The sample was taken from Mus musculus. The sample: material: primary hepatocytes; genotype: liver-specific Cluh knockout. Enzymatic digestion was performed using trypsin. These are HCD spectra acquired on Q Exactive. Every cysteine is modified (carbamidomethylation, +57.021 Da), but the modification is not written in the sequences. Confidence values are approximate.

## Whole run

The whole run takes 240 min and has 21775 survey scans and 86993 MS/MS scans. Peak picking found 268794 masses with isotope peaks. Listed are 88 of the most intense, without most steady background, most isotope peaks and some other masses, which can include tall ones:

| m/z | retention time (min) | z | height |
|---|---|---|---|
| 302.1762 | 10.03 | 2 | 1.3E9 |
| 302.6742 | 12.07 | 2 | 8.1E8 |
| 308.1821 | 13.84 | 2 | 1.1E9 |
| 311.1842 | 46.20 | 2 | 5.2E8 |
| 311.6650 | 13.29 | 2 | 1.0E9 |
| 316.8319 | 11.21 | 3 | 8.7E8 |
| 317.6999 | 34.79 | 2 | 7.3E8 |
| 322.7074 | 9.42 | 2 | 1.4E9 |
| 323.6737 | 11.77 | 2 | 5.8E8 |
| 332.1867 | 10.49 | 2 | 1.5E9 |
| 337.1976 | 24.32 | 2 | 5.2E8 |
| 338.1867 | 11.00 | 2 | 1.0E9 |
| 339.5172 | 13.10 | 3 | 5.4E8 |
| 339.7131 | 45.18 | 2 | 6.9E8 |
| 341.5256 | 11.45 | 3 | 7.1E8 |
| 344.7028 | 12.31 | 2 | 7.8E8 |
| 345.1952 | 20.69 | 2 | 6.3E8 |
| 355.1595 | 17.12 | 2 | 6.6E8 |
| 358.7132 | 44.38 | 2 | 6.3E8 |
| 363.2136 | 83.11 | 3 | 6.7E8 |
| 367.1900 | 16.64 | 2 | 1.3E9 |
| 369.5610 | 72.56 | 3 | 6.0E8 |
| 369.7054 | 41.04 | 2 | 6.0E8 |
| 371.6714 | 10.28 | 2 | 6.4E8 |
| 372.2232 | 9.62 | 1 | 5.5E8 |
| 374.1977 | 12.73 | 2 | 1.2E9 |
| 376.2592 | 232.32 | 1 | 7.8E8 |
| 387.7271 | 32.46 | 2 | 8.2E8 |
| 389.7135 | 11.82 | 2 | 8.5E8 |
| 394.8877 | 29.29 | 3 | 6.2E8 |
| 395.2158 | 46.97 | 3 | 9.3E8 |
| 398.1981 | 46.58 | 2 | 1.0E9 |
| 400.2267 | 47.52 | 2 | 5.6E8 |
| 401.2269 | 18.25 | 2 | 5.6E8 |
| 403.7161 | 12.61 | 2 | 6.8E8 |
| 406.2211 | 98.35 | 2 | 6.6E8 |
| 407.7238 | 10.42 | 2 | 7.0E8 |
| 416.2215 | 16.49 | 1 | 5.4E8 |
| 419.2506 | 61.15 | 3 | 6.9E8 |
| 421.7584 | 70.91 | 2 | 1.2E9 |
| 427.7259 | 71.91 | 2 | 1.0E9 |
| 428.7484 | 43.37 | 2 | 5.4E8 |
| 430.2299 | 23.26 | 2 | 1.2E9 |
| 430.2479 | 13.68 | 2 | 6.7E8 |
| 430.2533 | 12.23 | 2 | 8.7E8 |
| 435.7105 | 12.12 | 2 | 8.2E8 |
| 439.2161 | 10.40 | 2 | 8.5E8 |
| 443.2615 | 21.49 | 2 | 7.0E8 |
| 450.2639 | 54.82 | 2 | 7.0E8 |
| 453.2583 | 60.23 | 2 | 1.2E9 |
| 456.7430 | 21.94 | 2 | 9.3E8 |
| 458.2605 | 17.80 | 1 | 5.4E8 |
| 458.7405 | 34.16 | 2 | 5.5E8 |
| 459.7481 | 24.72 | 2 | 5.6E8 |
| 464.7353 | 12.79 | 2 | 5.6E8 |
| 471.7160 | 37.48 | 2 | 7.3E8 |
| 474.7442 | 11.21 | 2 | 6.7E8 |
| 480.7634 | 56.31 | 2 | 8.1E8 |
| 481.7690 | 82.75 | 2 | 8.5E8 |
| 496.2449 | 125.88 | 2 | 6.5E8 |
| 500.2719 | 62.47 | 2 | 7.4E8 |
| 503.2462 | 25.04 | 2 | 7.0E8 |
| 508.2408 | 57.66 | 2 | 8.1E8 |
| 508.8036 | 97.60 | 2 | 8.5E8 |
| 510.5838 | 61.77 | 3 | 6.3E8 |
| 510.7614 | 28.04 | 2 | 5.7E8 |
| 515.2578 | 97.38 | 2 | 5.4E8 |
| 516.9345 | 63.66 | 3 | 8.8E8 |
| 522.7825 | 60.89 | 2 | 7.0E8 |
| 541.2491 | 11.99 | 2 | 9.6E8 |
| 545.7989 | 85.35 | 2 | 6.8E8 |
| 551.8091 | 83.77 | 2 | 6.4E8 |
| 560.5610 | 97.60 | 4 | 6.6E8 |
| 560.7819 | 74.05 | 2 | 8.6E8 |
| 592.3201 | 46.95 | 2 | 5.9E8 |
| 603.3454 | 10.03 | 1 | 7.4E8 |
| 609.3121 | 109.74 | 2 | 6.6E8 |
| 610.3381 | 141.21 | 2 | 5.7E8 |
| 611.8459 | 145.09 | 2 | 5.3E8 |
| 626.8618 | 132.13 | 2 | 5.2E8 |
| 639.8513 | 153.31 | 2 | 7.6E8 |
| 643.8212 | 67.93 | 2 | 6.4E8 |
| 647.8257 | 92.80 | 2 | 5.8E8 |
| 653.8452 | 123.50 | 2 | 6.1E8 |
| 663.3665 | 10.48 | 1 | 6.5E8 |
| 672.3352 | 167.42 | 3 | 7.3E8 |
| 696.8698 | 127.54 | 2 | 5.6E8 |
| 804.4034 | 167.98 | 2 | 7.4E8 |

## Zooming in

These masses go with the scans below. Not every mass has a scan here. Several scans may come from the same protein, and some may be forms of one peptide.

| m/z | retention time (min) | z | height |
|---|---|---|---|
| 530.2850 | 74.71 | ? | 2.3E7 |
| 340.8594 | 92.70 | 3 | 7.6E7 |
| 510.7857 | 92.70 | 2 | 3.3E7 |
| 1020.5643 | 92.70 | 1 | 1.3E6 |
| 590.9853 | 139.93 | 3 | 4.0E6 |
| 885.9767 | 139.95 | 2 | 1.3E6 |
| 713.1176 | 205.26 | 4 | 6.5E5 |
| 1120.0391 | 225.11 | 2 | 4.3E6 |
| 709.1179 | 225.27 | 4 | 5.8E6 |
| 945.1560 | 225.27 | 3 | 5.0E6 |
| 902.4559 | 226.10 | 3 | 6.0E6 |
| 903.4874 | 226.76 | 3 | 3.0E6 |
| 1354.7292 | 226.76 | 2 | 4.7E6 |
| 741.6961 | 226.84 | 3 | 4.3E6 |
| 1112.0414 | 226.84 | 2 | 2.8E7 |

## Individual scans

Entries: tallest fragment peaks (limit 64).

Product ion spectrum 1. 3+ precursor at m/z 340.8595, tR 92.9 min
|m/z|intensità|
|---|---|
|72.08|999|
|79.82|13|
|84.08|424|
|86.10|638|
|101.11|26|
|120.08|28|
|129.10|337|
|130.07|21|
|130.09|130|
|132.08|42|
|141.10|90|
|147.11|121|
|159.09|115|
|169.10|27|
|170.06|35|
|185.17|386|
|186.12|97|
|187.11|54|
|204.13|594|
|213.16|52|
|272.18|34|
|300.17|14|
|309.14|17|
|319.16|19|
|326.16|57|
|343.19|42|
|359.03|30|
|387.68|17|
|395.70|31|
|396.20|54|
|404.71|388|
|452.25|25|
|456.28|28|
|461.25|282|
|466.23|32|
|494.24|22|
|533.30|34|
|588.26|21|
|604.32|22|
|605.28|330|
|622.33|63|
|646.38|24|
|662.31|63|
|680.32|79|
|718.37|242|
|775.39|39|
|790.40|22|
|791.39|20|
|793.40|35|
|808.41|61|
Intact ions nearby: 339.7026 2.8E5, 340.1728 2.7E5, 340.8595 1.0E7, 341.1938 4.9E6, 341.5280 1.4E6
Ion assignments:
| m/z | ion |
|---|---|
| 147.11 | y1 |
| 204.13 | y2 |
| 319.16 | y3 |
| 466.23 | y4 |
| 622.33 | y5 |
| 808.41 | y6 |
| 404.71 | y6²⁺ |
| 461.25 | y7²⁺ |
| 213.16 | b2 |
| 129.10 | y1-H2O |
| 130.09 | y1-NH3 |
| 186.12 | y2-H2O |
| 187.11 | y2-NH3 |
| 604.32 | y5-H2O |
| 790.40 | y6-H2O |
| 791.39 | y6-NH3 |
| 395.70 | y6-H2O²⁺ |
| 396.20 | y6-NH3²⁺ |
| 452.25 | y7-H2O²⁺ |
| 185.17 | a2 |
| 272.18 | int(LW-CO) |
| 300.17 | int(LW) |
| 343.19 | int(WR) |
| 456.28 | int(LWR) |
| 605.28 | int(WRFD) |
| 72.08 | immonium V |
| 84.08 | immonium K-NH3 |
| 86.10 | immonium L/I |
| 101.11 | immonium K |
| 120.08 | immonium F |
| 159.09 | immonium W |
Top hit: VLWRFDGK
Reliability: 0.99
Close rivals: none close
Protein: UDP-glucuronosyltransferase (Ugt2b36, Q3UEP4)

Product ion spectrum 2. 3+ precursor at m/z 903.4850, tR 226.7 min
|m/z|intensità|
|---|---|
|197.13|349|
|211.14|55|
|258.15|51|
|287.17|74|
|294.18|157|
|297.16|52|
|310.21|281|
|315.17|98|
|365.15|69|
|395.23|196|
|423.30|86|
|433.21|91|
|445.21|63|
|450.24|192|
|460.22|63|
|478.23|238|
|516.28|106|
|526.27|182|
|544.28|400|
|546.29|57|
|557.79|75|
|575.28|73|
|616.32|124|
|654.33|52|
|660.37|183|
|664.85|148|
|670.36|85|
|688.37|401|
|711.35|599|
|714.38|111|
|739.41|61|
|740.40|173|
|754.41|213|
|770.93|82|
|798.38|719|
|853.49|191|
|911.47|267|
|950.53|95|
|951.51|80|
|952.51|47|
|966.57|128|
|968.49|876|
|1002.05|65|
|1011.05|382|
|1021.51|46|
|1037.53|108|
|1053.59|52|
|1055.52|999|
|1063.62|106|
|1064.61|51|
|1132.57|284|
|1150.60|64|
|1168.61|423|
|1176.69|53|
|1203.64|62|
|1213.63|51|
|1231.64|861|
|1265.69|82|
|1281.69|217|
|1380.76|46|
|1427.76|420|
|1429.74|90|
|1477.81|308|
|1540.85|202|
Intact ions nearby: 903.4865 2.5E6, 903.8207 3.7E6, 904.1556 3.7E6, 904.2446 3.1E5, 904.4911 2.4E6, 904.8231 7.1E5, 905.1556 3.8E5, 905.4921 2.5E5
Ion assignments:
| m/z | ion |
|---|---|
| 294.18 | y2 |
| 395.23 | y3 |
| 526.27 | y4 |
| 654.33 | y5 |
| 711.35 | y6 |
| 798.38 | y7 |
| 911.47 | y8 |
| 968.49 | y9 |
| 1055.52 | y10 |
| 1168.61 | y11 |
| 1281.69 | y12 |
| 1380.76 | y13 |
| 1477.81 | y14 |
| 739.41 | y14²⁺ |
| 1011.05 | y19²⁺ |
| 365.15 | b4 |
| 478.23 | b5 |
| 575.28 | b6 |
| 688.37 | b7 |
| 1132.57 | b11 |
| 1231.64 | b12 |
| 1427.76 | b14 |
| 1540.85 | b15 |
| 1150.60 | y11-H2O |
| 1002.05 | y19-H2O²⁺ |
| 460.22 | b5-H2O |
| 670.36 | b7-H2O |
| 1213.63 | b12-H2O |
| 450.24 | a5 |
| 660.37 | a7 |
| 1203.64 | a12 |
| 197.13 | int(VP) |
| 211.14 | int(LP) |
| 258.15 | int(LSG) |
| 310.21 | int(PVI) |
| 315.17 | int(SGGL) |
| 423.30 | int(PVIL) |
| 445.21 | int(PPSY) |
| 544.28 | int(PPSYV) |
Top hit: YSGGLPLPPSYVPVILSGLSGQMTFK
Reliability: 0.99
Close rivals: none close
Protein: UDP-glucuronosyltransferase (Ugt2b36, Q3UEP4)

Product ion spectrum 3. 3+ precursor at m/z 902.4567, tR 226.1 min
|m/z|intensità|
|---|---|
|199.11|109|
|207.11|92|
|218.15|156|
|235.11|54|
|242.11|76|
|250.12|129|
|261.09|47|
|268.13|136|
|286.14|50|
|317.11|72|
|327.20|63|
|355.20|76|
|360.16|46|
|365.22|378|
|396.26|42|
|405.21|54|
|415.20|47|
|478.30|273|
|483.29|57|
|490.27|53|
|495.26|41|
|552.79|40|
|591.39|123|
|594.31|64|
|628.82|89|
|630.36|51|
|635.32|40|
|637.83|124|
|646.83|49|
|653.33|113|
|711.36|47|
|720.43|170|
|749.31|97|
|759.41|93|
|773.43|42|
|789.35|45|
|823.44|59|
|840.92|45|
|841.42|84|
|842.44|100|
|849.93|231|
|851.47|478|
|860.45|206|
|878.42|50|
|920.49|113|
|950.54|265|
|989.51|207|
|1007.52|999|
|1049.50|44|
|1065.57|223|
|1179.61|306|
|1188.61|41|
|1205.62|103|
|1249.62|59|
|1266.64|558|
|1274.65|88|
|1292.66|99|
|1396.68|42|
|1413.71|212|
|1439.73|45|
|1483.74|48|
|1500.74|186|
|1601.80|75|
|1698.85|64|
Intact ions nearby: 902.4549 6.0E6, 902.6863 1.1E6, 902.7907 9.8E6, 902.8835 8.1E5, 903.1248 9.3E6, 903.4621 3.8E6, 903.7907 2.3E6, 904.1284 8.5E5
Ion assignments:
| m/z | ion |
|---|---|
| 218.15 | y2 |
| 365.22 | y3 |
| 478.30 | y4 |
| 591.39 | y5 |
| 720.43 | y6 |
| 851.47 | y7 |
| 950.54 | y8 |
| 1065.57 | y9 |
| 1179.61 | y10 |
| 1266.64 | y11 |
| 1413.71 | y12 |
| 1500.74 | y13 |
| 1601.80 | y14 |
| 1698.85 | y15 |
| 849.93 | y15²⁺ |
| 242.11 | b3 |
| 355.20 | b4 |
| 483.29 | b5 |
| 630.36 | b6 |
| 759.41 | b7 |
| 860.45 | b8 |
| 1007.52 | b9 |
| 552.79 | b10²⁺ |
| 1205.62 | b11 |
| 1292.66 | b12 |
| 646.83 | b12²⁺ |
| 1439.73 | b13 |
| 878.42 | b16²⁺ |
| 1249.62 | y11-NH3 |
| 1396.68 | y12-NH3 |
| 840.92 | y15-H2O²⁺ |
| 841.42 | y15-NH3²⁺ |
| 842.44 | b8-H2O |
| 989.51 | b9-H2O |
| 495.26 | b9-H2O²⁺ |
| 594.31 | b11-H2O²⁺ |
| 1274.65 | b12-H2O |
| 637.83 | b12-H2O²⁺ |
| 711.36 | b13-H2O²⁺ |
| 327.20 | a4 |
| 199.11 | int(PT) |
| 207.11 | int(SF-CO) |
| 235.11 | int(SF) |
| 261.09 | int(ME) |
| 268.13 | int(PTS-H2O) |
| 286.14 | int(PTS) |
| 317.11 | int(SND) |
| 396.26 | int(PGLK) |
| 405.21 | int(KFE) |
Top hit: SPGLKFETFPTSFSNDVMEIIFAK
Reliability: 0.99
Close rivals: none close
Protein: UDP-glucuronosyltransferase (Ugt2b36, Q3UEP4)

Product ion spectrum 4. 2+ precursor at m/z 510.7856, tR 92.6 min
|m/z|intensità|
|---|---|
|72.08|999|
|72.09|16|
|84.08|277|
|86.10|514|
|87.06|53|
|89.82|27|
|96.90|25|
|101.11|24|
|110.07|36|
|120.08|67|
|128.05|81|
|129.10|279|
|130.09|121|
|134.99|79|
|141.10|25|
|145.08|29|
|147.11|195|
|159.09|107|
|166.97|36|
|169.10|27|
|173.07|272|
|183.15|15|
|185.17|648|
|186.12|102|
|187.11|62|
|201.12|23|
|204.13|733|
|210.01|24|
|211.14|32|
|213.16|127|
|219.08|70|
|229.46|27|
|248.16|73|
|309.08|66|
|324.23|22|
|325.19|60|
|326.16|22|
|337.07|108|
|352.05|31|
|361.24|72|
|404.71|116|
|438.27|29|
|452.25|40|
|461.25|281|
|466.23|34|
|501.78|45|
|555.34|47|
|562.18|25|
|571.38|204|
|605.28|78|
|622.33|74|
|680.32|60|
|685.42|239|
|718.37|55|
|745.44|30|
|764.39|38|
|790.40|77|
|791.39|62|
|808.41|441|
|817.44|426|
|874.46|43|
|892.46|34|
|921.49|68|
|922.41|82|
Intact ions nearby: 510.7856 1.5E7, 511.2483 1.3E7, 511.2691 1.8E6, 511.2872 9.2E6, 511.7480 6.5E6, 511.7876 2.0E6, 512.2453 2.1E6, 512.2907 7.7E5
Same neutral mass as scan 1, in a different charge state and at about the same time. The peaks in common include that scan's b2, y1, y2, y4, y5, y6, y6²⁺ and y7²⁺.
Ion assignments:
| m/z | ion |
|---|---|
| 147.11 | y1 |
| 204.13 | y2 |
| 466.23 | y4 |
| 622.33 | y5 |
| 808.41 | y6 |
| 404.71 | y6²⁺ |
| 921.49 | y7 |
| 461.25 | y7²⁺ |
| 213.16 | b2 |
| 555.34 | b4 |
| 817.44 | b6 |
| 874.46 | b7 |
| 129.10 | y1-H2O |
| 130.09 | y1-NH3 |
| 186.12 | y2-H2O |
| 187.11 | y2-NH3 |
| 790.40 | y6-H2O |
| 791.39 | y6-NH3 |
| 452.25 | y7-H2O²⁺ |
| 185.17 | a2 |
| 501.78 | precursor-H2O²⁺ |
| 605.28 | int(WRFD) |
| 72.08 | immonium V |
| 84.08 | immonium K-NH3 |
| 86.10 | immonium L/I |
| 101.11 | immonium K |
| 120.08 | immonium F |
| 159.09 | immonium W |
Top hit: VLWRFDGK
Reliability: 0.99
Close rivals: none close
Protein: UDP-glucuronosyltransferase (Ugt2b36, Q3UEP4)

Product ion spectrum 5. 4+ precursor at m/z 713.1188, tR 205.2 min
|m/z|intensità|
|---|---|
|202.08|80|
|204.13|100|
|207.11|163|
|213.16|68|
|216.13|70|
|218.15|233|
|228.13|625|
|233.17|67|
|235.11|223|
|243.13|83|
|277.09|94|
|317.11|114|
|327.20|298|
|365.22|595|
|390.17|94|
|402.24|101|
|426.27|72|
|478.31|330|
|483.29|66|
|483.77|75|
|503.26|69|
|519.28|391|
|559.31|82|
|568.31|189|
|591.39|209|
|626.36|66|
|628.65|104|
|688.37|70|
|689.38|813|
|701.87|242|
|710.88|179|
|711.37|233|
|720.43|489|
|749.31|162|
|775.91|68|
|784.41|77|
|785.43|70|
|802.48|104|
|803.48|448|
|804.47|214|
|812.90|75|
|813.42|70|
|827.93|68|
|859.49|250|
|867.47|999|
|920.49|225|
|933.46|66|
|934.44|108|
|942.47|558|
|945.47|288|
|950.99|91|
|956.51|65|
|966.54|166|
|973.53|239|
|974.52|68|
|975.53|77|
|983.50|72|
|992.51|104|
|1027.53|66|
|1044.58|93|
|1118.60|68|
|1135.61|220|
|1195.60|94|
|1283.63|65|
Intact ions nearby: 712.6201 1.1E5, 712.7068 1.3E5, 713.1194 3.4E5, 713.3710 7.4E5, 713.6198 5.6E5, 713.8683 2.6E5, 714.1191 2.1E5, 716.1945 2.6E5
Compared with scan 3, this peptide measures about 144.10 Da heavier. Shared peaks include scan 3's y2, y3, y4, y5 and y6.
Ion assignments:
| m/z | ion |
|---|---|
| 218.15 | y2 |
| 365.22 | y3 |
| 478.31 | y4 |
| 591.39 | y5 |
| 720.43 | y6 |
| 867.47 | y7 |
| 966.54 | y8 |
| 483.77 | y8²⁺ |
| 1195.60 | y10 |
| 216.13 | b2 |
| 483.29 | b5 |
| 1135.61 | b10 |
| 568.31 | b10²⁺ |
| 710.88 | b13²⁺ |
| 784.41 | b14²⁺ |
| 827.93 | b15²⁺ |
| 942.47 | b17²⁺ |
| 628.65 | b17³⁺ |
| 1118.60 | b10-NH3 |
| 559.31 | b10-H2O²⁺ |
| 701.87 | b13-H2O²⁺ |
| 775.91 | b14-NH3²⁺ |
| 933.46 | b17-H2O²⁺ |
| 202.08 | int(SN) |
| 207.11 | int(SF-CO) |
| 235.11 | int(SF) |
| 243.13 | int(EI) |
| 277.09 | int(M[Oxidation]E) |
| 317.11 | int(SND) |
| 390.17 | int(M[Oxidation]EI) |
| 503.26 | int(M[Oxidation]EII) |
Top hit: KSPGLKFETFPTSFSNDVM[Oxidation]EIIFAK
Reliability: 0.99
Close rivals: none close
Protein: UDP-glucuronosyltransferase (Ugt2b36, Q3UEP4)

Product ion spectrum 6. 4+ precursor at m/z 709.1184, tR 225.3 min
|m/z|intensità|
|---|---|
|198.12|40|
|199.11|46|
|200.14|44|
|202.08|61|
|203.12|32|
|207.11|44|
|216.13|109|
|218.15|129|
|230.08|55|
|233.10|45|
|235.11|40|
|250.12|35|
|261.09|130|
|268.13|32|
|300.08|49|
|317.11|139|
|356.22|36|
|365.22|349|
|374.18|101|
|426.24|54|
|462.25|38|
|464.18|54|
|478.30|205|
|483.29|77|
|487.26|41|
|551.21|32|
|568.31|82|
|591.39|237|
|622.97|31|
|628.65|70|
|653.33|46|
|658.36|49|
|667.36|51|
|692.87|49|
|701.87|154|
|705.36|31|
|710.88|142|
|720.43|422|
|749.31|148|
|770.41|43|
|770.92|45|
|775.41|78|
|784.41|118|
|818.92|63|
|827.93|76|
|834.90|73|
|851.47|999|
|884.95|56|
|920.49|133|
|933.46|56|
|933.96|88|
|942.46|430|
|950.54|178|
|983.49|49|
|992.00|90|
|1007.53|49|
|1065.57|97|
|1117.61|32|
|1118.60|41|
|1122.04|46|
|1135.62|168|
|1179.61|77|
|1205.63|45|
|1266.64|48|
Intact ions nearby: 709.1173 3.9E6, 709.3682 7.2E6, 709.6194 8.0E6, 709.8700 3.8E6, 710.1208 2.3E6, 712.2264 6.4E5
Relative to scan 5, the neutral mass is about 16.00 Da lighter. Recurring here: scan 5's b15²⁺, b17²⁺, b17³⁺, y2, y3, y4, y5 and y6. Shifted by that mass: scan 5's y7 to 851.47, y8 to 950.54, y10 to 1179.61.
Ion assignments:
| m/z | ion |
|---|---|
| 218.15 | y2 |
| 365.22 | y3 |
| 478.30 | y4 |
| 591.39 | y5 |
| 720.43 | y6 |
| 851.47 | y7 |
| 426.24 | y7²⁺ |
| 950.54 | y8 |
| 1065.57 | y9 |
| 1179.61 | y10 |
| 1266.64 | y11 |
| 216.13 | b2 |
| 483.29 | b5 |
| 1135.62 | b10 |
| 568.31 | b10²⁺ |
| 667.36 | b12²⁺ |
| 710.88 | b13²⁺ |
| 784.41 | b14²⁺ |
| 827.93 | b15²⁺ |
| 884.95 | b16²⁺ |
| 942.46 | b17²⁺ |
| 628.65 | b17³⁺ |
| 992.00 | b18²⁺ |
| 1122.04 | b20²⁺ |
| 200.14 | y2-H2O |
| 198.12 | b2-H2O |
| 199.11 | b2-NH3 |
| 1117.61 | b10-H2O |
| 1118.60 | b10-NH3 |
| 658.36 | b12-H2O²⁺ |
| 701.87 | b13-H2O²⁺ |
| 775.41 | b14-H2O²⁺ |
| 818.92 | b15-H2O²⁺ |
| 933.46 | b17-H2O²⁺ |
| 933.96 | b17-NH3²⁺ |
| 983.49 | b18-NH3²⁺ |
| 202.08 | int(SN) |
| 207.11 | int(SF-CO) |
| 230.08 | int(ND) |
| 233.10 | int(ME-CO) |
| 235.11 | int(SF) |
| 261.09 | int(ME) |
| 317.11 | int(SND) |
| 356.22 | int(EII) |
| 374.18 | int(MEI) |
| 464.18 | int(FSND) |
| 487.26 | int(MEII) |
Top hit: KSPGLKFETFPTSFSNDVMEIIFAK
Reliability: 0.99
Close rivals: none close
Protein: UDP-glucuronosyltransferase (Ugt2b36, Q3UEP4)

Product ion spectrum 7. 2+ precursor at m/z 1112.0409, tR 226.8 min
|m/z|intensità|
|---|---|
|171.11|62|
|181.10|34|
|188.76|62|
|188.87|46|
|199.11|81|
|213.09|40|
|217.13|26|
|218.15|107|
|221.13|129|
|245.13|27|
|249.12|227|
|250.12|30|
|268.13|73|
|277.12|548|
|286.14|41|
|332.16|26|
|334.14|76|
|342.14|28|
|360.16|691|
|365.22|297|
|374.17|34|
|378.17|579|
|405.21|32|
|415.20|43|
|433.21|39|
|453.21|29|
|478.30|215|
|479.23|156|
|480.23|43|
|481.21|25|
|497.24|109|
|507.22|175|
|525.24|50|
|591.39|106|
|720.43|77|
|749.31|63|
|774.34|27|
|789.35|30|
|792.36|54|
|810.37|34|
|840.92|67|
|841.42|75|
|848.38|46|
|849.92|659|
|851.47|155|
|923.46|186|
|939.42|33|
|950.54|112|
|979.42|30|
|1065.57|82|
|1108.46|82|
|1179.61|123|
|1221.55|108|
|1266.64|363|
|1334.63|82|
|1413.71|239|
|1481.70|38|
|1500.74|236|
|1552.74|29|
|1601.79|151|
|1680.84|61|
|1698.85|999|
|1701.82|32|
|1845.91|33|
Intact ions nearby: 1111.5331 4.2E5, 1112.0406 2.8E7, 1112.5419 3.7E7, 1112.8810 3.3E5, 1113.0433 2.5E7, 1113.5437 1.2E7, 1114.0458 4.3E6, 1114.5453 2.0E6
Against scan 3, this peptide measures about 482.28 Da lighter. Shared peaks include that scan's y9, y10, y11, y12, y13, y14, y15 and y15²⁺. Moved by the same mass: scan 3's b7 to 277.12 (b2 here), b8 to 378.17 (b3 here), b9 to 525.24 (b4 here), b12 to 810.37 (b7 here).
Ion assignments:
| m/z | ion |
|---|---|
| 218.15 | y2 |
| 365.22 | y3 |
| 478.30 | y4 |
| 591.39 | y5 |
| 720.43 | y6 |
| 851.47 | y7 |
| 950.54 | y8 |
| 1065.57 | y9 |
| 1179.61 | y10 |
| 1266.64 | y11 |
| 1413.71 | y12 |
| 1500.74 | y13 |
| 1601.79 | y14 |
| 1698.85 | y15 |
| 849.92 | y15²⁺ |
| 1845.91 | y16 |
| 923.46 | y16²⁺ |
| 277.12 | b2 |
| 378.17 | b3 |
| 525.24 | b4 |
| 810.37 | b7 |
| 1680.84 | y15-H2O |
| 840.92 | y15-H2O²⁺ |
| 841.42 | y15-NH3²⁺ |
| 360.16 | b3-H2O |
| 507.22 | b4-H2O |
| 792.36 | b7-H2O |
| 939.42 | b8-H2O |
| 249.12 | a2 |
| 497.24 | a4 |
| 171.11 | int(PT-CO) |
| 181.10 | int(PT-H2O) |
| 199.11 | int(PT) |
| 217.13 | int(FP-CO) |
| 245.13 | int(FP) |
| 268.13 | int(PTS-H2O) |
| 286.14 | int(PTS) |
| 374.17 | int(MEI) |
| 433.21 | int(FPTS) |
Top hit: FETFPTSFSNDVMEIIFAK
Reliability: 0.99
Close rivals: none close
Protein: UDP-glucuronosyltransferase (Ugt2b36, Q3UEP4)

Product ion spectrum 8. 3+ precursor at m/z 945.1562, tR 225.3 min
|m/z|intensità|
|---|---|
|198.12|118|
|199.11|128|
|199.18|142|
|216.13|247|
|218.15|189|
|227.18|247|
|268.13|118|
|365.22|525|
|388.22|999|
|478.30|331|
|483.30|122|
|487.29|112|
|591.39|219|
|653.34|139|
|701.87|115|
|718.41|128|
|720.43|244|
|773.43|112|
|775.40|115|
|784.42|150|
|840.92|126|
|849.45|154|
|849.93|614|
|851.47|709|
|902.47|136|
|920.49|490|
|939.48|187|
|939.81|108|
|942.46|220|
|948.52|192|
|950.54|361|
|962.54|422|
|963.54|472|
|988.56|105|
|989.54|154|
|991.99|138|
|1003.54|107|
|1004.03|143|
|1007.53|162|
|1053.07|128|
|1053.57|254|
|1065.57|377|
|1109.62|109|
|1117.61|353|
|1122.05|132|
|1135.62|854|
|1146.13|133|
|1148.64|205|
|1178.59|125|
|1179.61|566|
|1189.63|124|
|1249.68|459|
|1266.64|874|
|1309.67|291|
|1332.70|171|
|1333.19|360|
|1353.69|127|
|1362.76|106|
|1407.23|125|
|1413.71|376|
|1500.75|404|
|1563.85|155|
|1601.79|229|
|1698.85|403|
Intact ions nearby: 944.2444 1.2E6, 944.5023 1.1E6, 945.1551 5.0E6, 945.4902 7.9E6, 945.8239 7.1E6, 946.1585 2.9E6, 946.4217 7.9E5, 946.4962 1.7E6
The same neutral mass as scan 6, at another charge and at about the same time. The peaks in common include scan 6's y4, y5, y6, y7, y8, y9, y10 and y11.
Ion assignments:
| m/z | ion |
|---|---|
| 218.15 | y2 |
| 365.22 | y3 |
| 478.30 | y4 |
| 591.39 | y5 |
| 720.43 | y6 |
| 851.47 | y7 |
| 950.54 | y8 |
| 1065.57 | y9 |
| 1179.61 | y10 |
| 1266.64 | y11 |
| 1413.71 | y12 |
| 1500.75 | y13 |
| 1601.79 | y14 |
| 1698.85 | y15 |
| 849.93 | y15²⁺ |
| 1309.67 | y23²⁺ |
| 216.13 | b2 |
| 483.30 | b5 |
| 988.56 | b9 |
| 1135.62 | b10 |
| 784.42 | b14²⁺ |
| 942.46 | b17²⁺ |
| 991.99 | b18²⁺ |
| 1122.05 | b20²⁺ |
| 1178.59 | b21²⁺ |
| 840.92 | y15-H2O²⁺ |
| 198.12 | b2-H2O |
| 199.11 | b2-NH3 |
| 1117.61 | b10-H2O |
| 701.87 | b13-H2O²⁺ |
| 775.40 | b14-H2O²⁺ |
| 939.48 | precursor-NH3³⁺ |
| 199.18 | int(II-CO) |
| 227.18 | int(II) |
Top hit: KSPGLKFETFPTSFSNDVMEIIFAK
Reliability: 0.99
Close rivals: none close
Protein: UDP-glucuronosyltransferase (Ugt2b36, Q3UEP4)

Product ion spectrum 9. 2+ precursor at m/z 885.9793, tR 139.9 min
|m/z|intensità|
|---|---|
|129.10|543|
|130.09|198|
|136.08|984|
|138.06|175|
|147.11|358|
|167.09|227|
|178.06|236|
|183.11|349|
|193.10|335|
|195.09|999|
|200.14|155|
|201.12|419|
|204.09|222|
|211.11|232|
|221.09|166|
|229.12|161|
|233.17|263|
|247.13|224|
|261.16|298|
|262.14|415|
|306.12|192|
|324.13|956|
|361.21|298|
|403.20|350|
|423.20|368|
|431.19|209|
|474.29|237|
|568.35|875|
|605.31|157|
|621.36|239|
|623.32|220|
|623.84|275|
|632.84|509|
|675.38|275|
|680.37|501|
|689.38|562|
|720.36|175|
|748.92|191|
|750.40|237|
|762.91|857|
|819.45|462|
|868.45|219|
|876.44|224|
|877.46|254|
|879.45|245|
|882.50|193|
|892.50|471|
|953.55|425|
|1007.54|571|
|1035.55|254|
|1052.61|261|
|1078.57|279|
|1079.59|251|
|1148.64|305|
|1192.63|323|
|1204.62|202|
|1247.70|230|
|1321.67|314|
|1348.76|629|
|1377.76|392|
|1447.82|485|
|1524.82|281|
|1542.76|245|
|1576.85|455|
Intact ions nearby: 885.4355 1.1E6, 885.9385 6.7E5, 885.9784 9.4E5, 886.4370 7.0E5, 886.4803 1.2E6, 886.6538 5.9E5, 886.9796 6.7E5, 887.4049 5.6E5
Ion assignments:
| m/z | ion |
|---|---|
| 247.13 | y2 |
| 879.45 | y8 |
| 1035.55 | y9 |
| 1148.64 | y10 |
| 1247.70 | y11 |
| 1348.76 | y12 |
| 1447.82 | y13 |
| 1576.85 | y14 |
| 195.09 | b2 |
| 324.13 | b3 |
| 423.20 | b4 |
| 623.32 | b6 |
| 892.50 | b8 |
| 632.84 | b12²⁺ |
| 1377.76 | b13 |
| 689.38 | b13²⁺ |
| 1524.82 | b14 |
| 762.91 | b14²⁺ |
| 819.45 | b15²⁺ |
| 229.12 | y2-H2O |
| 306.12 | b3-H2O |
| 605.31 | b6-H2O |
| 623.84 | b12-H2O²⁺ |
| 680.37 | b13-H2O²⁺ |
| 167.09 | a2 |
| 877.46 | precursor-NH3²⁺ |
| 183.11 | int(VT-H2O) |
| 201.12 | int(VT) |
| 233.17 | int(IF-CO) |
| 261.16 | int(IF) |
Top hit: GHEVTVLRPSTSIFLD
Reliability: 0.90
Close rivals: none close
Protein: UDP-glucuronosyltransferase (Ugt2b36, Q3UEP4)

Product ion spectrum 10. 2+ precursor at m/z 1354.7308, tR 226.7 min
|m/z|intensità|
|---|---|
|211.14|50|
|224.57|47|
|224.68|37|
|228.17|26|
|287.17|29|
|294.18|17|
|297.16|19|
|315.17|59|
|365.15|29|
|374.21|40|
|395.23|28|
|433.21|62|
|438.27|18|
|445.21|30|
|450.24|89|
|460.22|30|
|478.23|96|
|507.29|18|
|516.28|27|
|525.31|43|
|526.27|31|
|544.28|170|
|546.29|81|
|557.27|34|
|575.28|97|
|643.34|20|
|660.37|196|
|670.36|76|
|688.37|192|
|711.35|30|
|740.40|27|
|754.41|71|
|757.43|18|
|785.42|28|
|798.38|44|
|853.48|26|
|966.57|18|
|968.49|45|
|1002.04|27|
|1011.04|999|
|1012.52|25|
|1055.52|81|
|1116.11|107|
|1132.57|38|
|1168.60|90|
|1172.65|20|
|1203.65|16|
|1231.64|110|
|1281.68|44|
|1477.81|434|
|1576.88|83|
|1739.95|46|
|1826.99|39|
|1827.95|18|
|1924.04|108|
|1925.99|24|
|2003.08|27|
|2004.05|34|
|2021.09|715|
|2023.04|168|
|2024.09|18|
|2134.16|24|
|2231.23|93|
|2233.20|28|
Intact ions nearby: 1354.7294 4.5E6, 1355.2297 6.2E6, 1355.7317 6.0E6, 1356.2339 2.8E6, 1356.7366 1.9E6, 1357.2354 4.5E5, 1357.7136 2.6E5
Same neutral mass as scan 2, at another charge and at about the same time. The peaks in common include scan 2's y6, y7, y9, y10, y11, y12, y14 and y19²⁺.
Ion assignments:
| m/z | ion |
|---|---|
| 294.18 | y2 |
| 395.23 | y3 |
| 526.27 | y4 |
| 711.35 | y6 |
| 798.38 | y7 |
| 968.49 | y9 |
| 1055.52 | y10 |
| 1168.60 | y11 |
| 1281.68 | y12 |
| 1477.81 | y14 |
| 1576.88 | y15 |
| 1739.95 | y16 |
| 1826.99 | y17 |
| 1924.04 | y18 |
| 2021.09 | y19 |
| 1011.04 | y19²⁺ |
| 2134.16 | y20 |
| 2231.23 | y21 |
| 1116.11 | y21²⁺ |
| 1172.65 | y22²⁺ |
| 365.15 | b4 |
| 478.23 | b5 |
| 575.28 | b6 |
| 688.37 | b7 |
| 785.42 | b8 |
| 1132.57 | b11 |
| 1231.64 | b12 |
| 2003.08 | y19-H2O |
| 2004.05 | y19-NH3 |
| 1002.04 | y19-H2O²⁺ |
| 460.22 | b5-H2O |
| 557.27 | b6-H2O |
| 670.36 | b7-H2O |
| 450.24 | a5 |
| 660.37 | a7 |
| 757.43 | a8 |
| 211.14 | int(LP) |
| 315.17 | int(SGGL) |
| 445.21 | int(PPSY) |
| 544.28 | int(PPSYV) |
| 643.34 | int(PSYVPV) |
Top hit: YSGGLPLPPSYVPVILSGLSGQMTFK
Reliability: 0.90
Close rivals: none close
Protein: UDP-glucuronosyltransferase (Ugt2b36, Q3UEP4)

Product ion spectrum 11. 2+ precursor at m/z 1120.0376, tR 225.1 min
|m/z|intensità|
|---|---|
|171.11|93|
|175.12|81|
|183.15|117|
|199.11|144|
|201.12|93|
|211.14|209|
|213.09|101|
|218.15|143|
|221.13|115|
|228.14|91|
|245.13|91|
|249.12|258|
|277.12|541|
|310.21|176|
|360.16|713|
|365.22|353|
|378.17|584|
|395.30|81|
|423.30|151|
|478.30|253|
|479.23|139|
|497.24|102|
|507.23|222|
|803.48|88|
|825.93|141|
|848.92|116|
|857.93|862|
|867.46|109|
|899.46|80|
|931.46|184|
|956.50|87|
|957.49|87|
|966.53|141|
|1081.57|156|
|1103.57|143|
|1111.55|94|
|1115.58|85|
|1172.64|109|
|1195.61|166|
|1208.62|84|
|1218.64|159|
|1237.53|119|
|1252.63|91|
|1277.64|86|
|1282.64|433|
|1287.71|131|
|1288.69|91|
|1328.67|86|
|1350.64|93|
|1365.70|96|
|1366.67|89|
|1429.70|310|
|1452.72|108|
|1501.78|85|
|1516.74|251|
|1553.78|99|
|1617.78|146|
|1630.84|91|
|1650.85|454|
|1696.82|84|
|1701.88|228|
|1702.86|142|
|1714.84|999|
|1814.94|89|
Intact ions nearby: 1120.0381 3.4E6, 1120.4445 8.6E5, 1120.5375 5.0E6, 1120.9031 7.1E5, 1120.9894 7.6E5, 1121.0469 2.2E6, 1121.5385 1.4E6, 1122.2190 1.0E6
Compared with scan 7, the neutral mass is about 15.99 Da heavier. The peaks in common include that scan's b2, b3, y2, y3 and y4. Shifted by that mass: scan 7's y7 to 867.46, y8 to 966.53, y9 to 1081.57, y10 to 1195.61, y11 to 1282.64.
Ion assignments:
| m/z | ion |
|---|---|
| 218.15 | y2 |
| 365.22 | y3 |
| 478.30 | y4 |
| 867.46 | y7 |
| 966.53 | y8 |
| 1081.57 | y9 |
| 1195.61 | y10 |
| 1282.64 | y11 |
| 1429.70 | y12 |
| 1516.74 | y13 |
| 1617.78 | y14 |
| 1714.84 | y15 |
| 857.93 | y15²⁺ |
| 931.46 | y16²⁺ |
| 277.12 | b2 |
| 378.17 | b3 |
| 201.12 | y2-NH3 |
| 1218.64 | y11-CH4SO |
| 1365.70 | y12-CH4SO |
| 1553.78 | y14-CH4SO |
| 1696.82 | y15-H2O |
| 825.93 | y15-CH4SO²⁺ |
| 848.92 | y15-H2O²⁺ |
| 899.46 | y16-CH4SO²⁺ |
| 360.16 | b3-H2O |
| 507.23 | b4-H2O |
| 249.12 | a2 |
| 171.11 | int(PT-CO) |
| 199.11 | int(PT) |
| 245.13 | int(FP) |
Top hit: FETFPTSFSNDVM[Oxidation]EIIFAK
Reliability: 0.99
Close rivals: none close
Protein: UDP-glucuronosyltransferase (Ugt2b36, Q3UEP4)

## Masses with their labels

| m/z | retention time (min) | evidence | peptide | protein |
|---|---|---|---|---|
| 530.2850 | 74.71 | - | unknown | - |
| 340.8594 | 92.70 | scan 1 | VLWRFDGK | Ugt2b36 |
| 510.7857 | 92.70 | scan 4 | VLWRFDGK | Ugt2b36 |
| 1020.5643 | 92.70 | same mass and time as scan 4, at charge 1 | VLWRFDGK | Ugt2b36 |
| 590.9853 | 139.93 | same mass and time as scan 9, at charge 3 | GHEVTVLRPSTSIFLD | Ugt2b36 |
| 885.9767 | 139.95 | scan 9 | GHEVTVLRPSTSIFLD | Ugt2b36 |
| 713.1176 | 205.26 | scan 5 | KSPGLKFETFPTSFSNDVM[Oxidation]EIIFAK | Ugt2b36 |
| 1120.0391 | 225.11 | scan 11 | FETFPTSFSNDVM[Oxidation]EIIFAK | Ugt2b36 |
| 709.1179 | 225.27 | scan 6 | KSPGLKFETFPTSFSNDVMEIIFAK | Ugt2b36 |
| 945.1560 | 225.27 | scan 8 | KSPGLKFETFPTSFSNDVMEIIFAK | Ugt2b36 |
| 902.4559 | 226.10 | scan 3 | SPGLKFETFPTSFSNDVMEIIFAK | Ugt2b36 |
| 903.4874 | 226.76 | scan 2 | YSGGLPLPPSYVPVILSGLSGQMTFK | Ugt2b36 |
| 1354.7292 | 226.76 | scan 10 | YSGGLPLPPSYVPVILSGLSGQMTFK | Ugt2b36 |
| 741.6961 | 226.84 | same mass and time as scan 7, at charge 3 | FETFPTSFSNDVMEIIFAK | Ugt2b36 |
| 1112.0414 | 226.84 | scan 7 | FETFPTSFSNDVMEIIFAK | Ugt2b36 |

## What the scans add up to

- Scans 1, 2, 3, 4, 5, 6, 7, 8, 9, 10 and 11: 6 peptides of UDP-glucuronosyltransferase (Ugt2b36, Q3UEP4). These scans cover residues 50-65, 68-92, 184-209 and 336-343 of its 530 residues.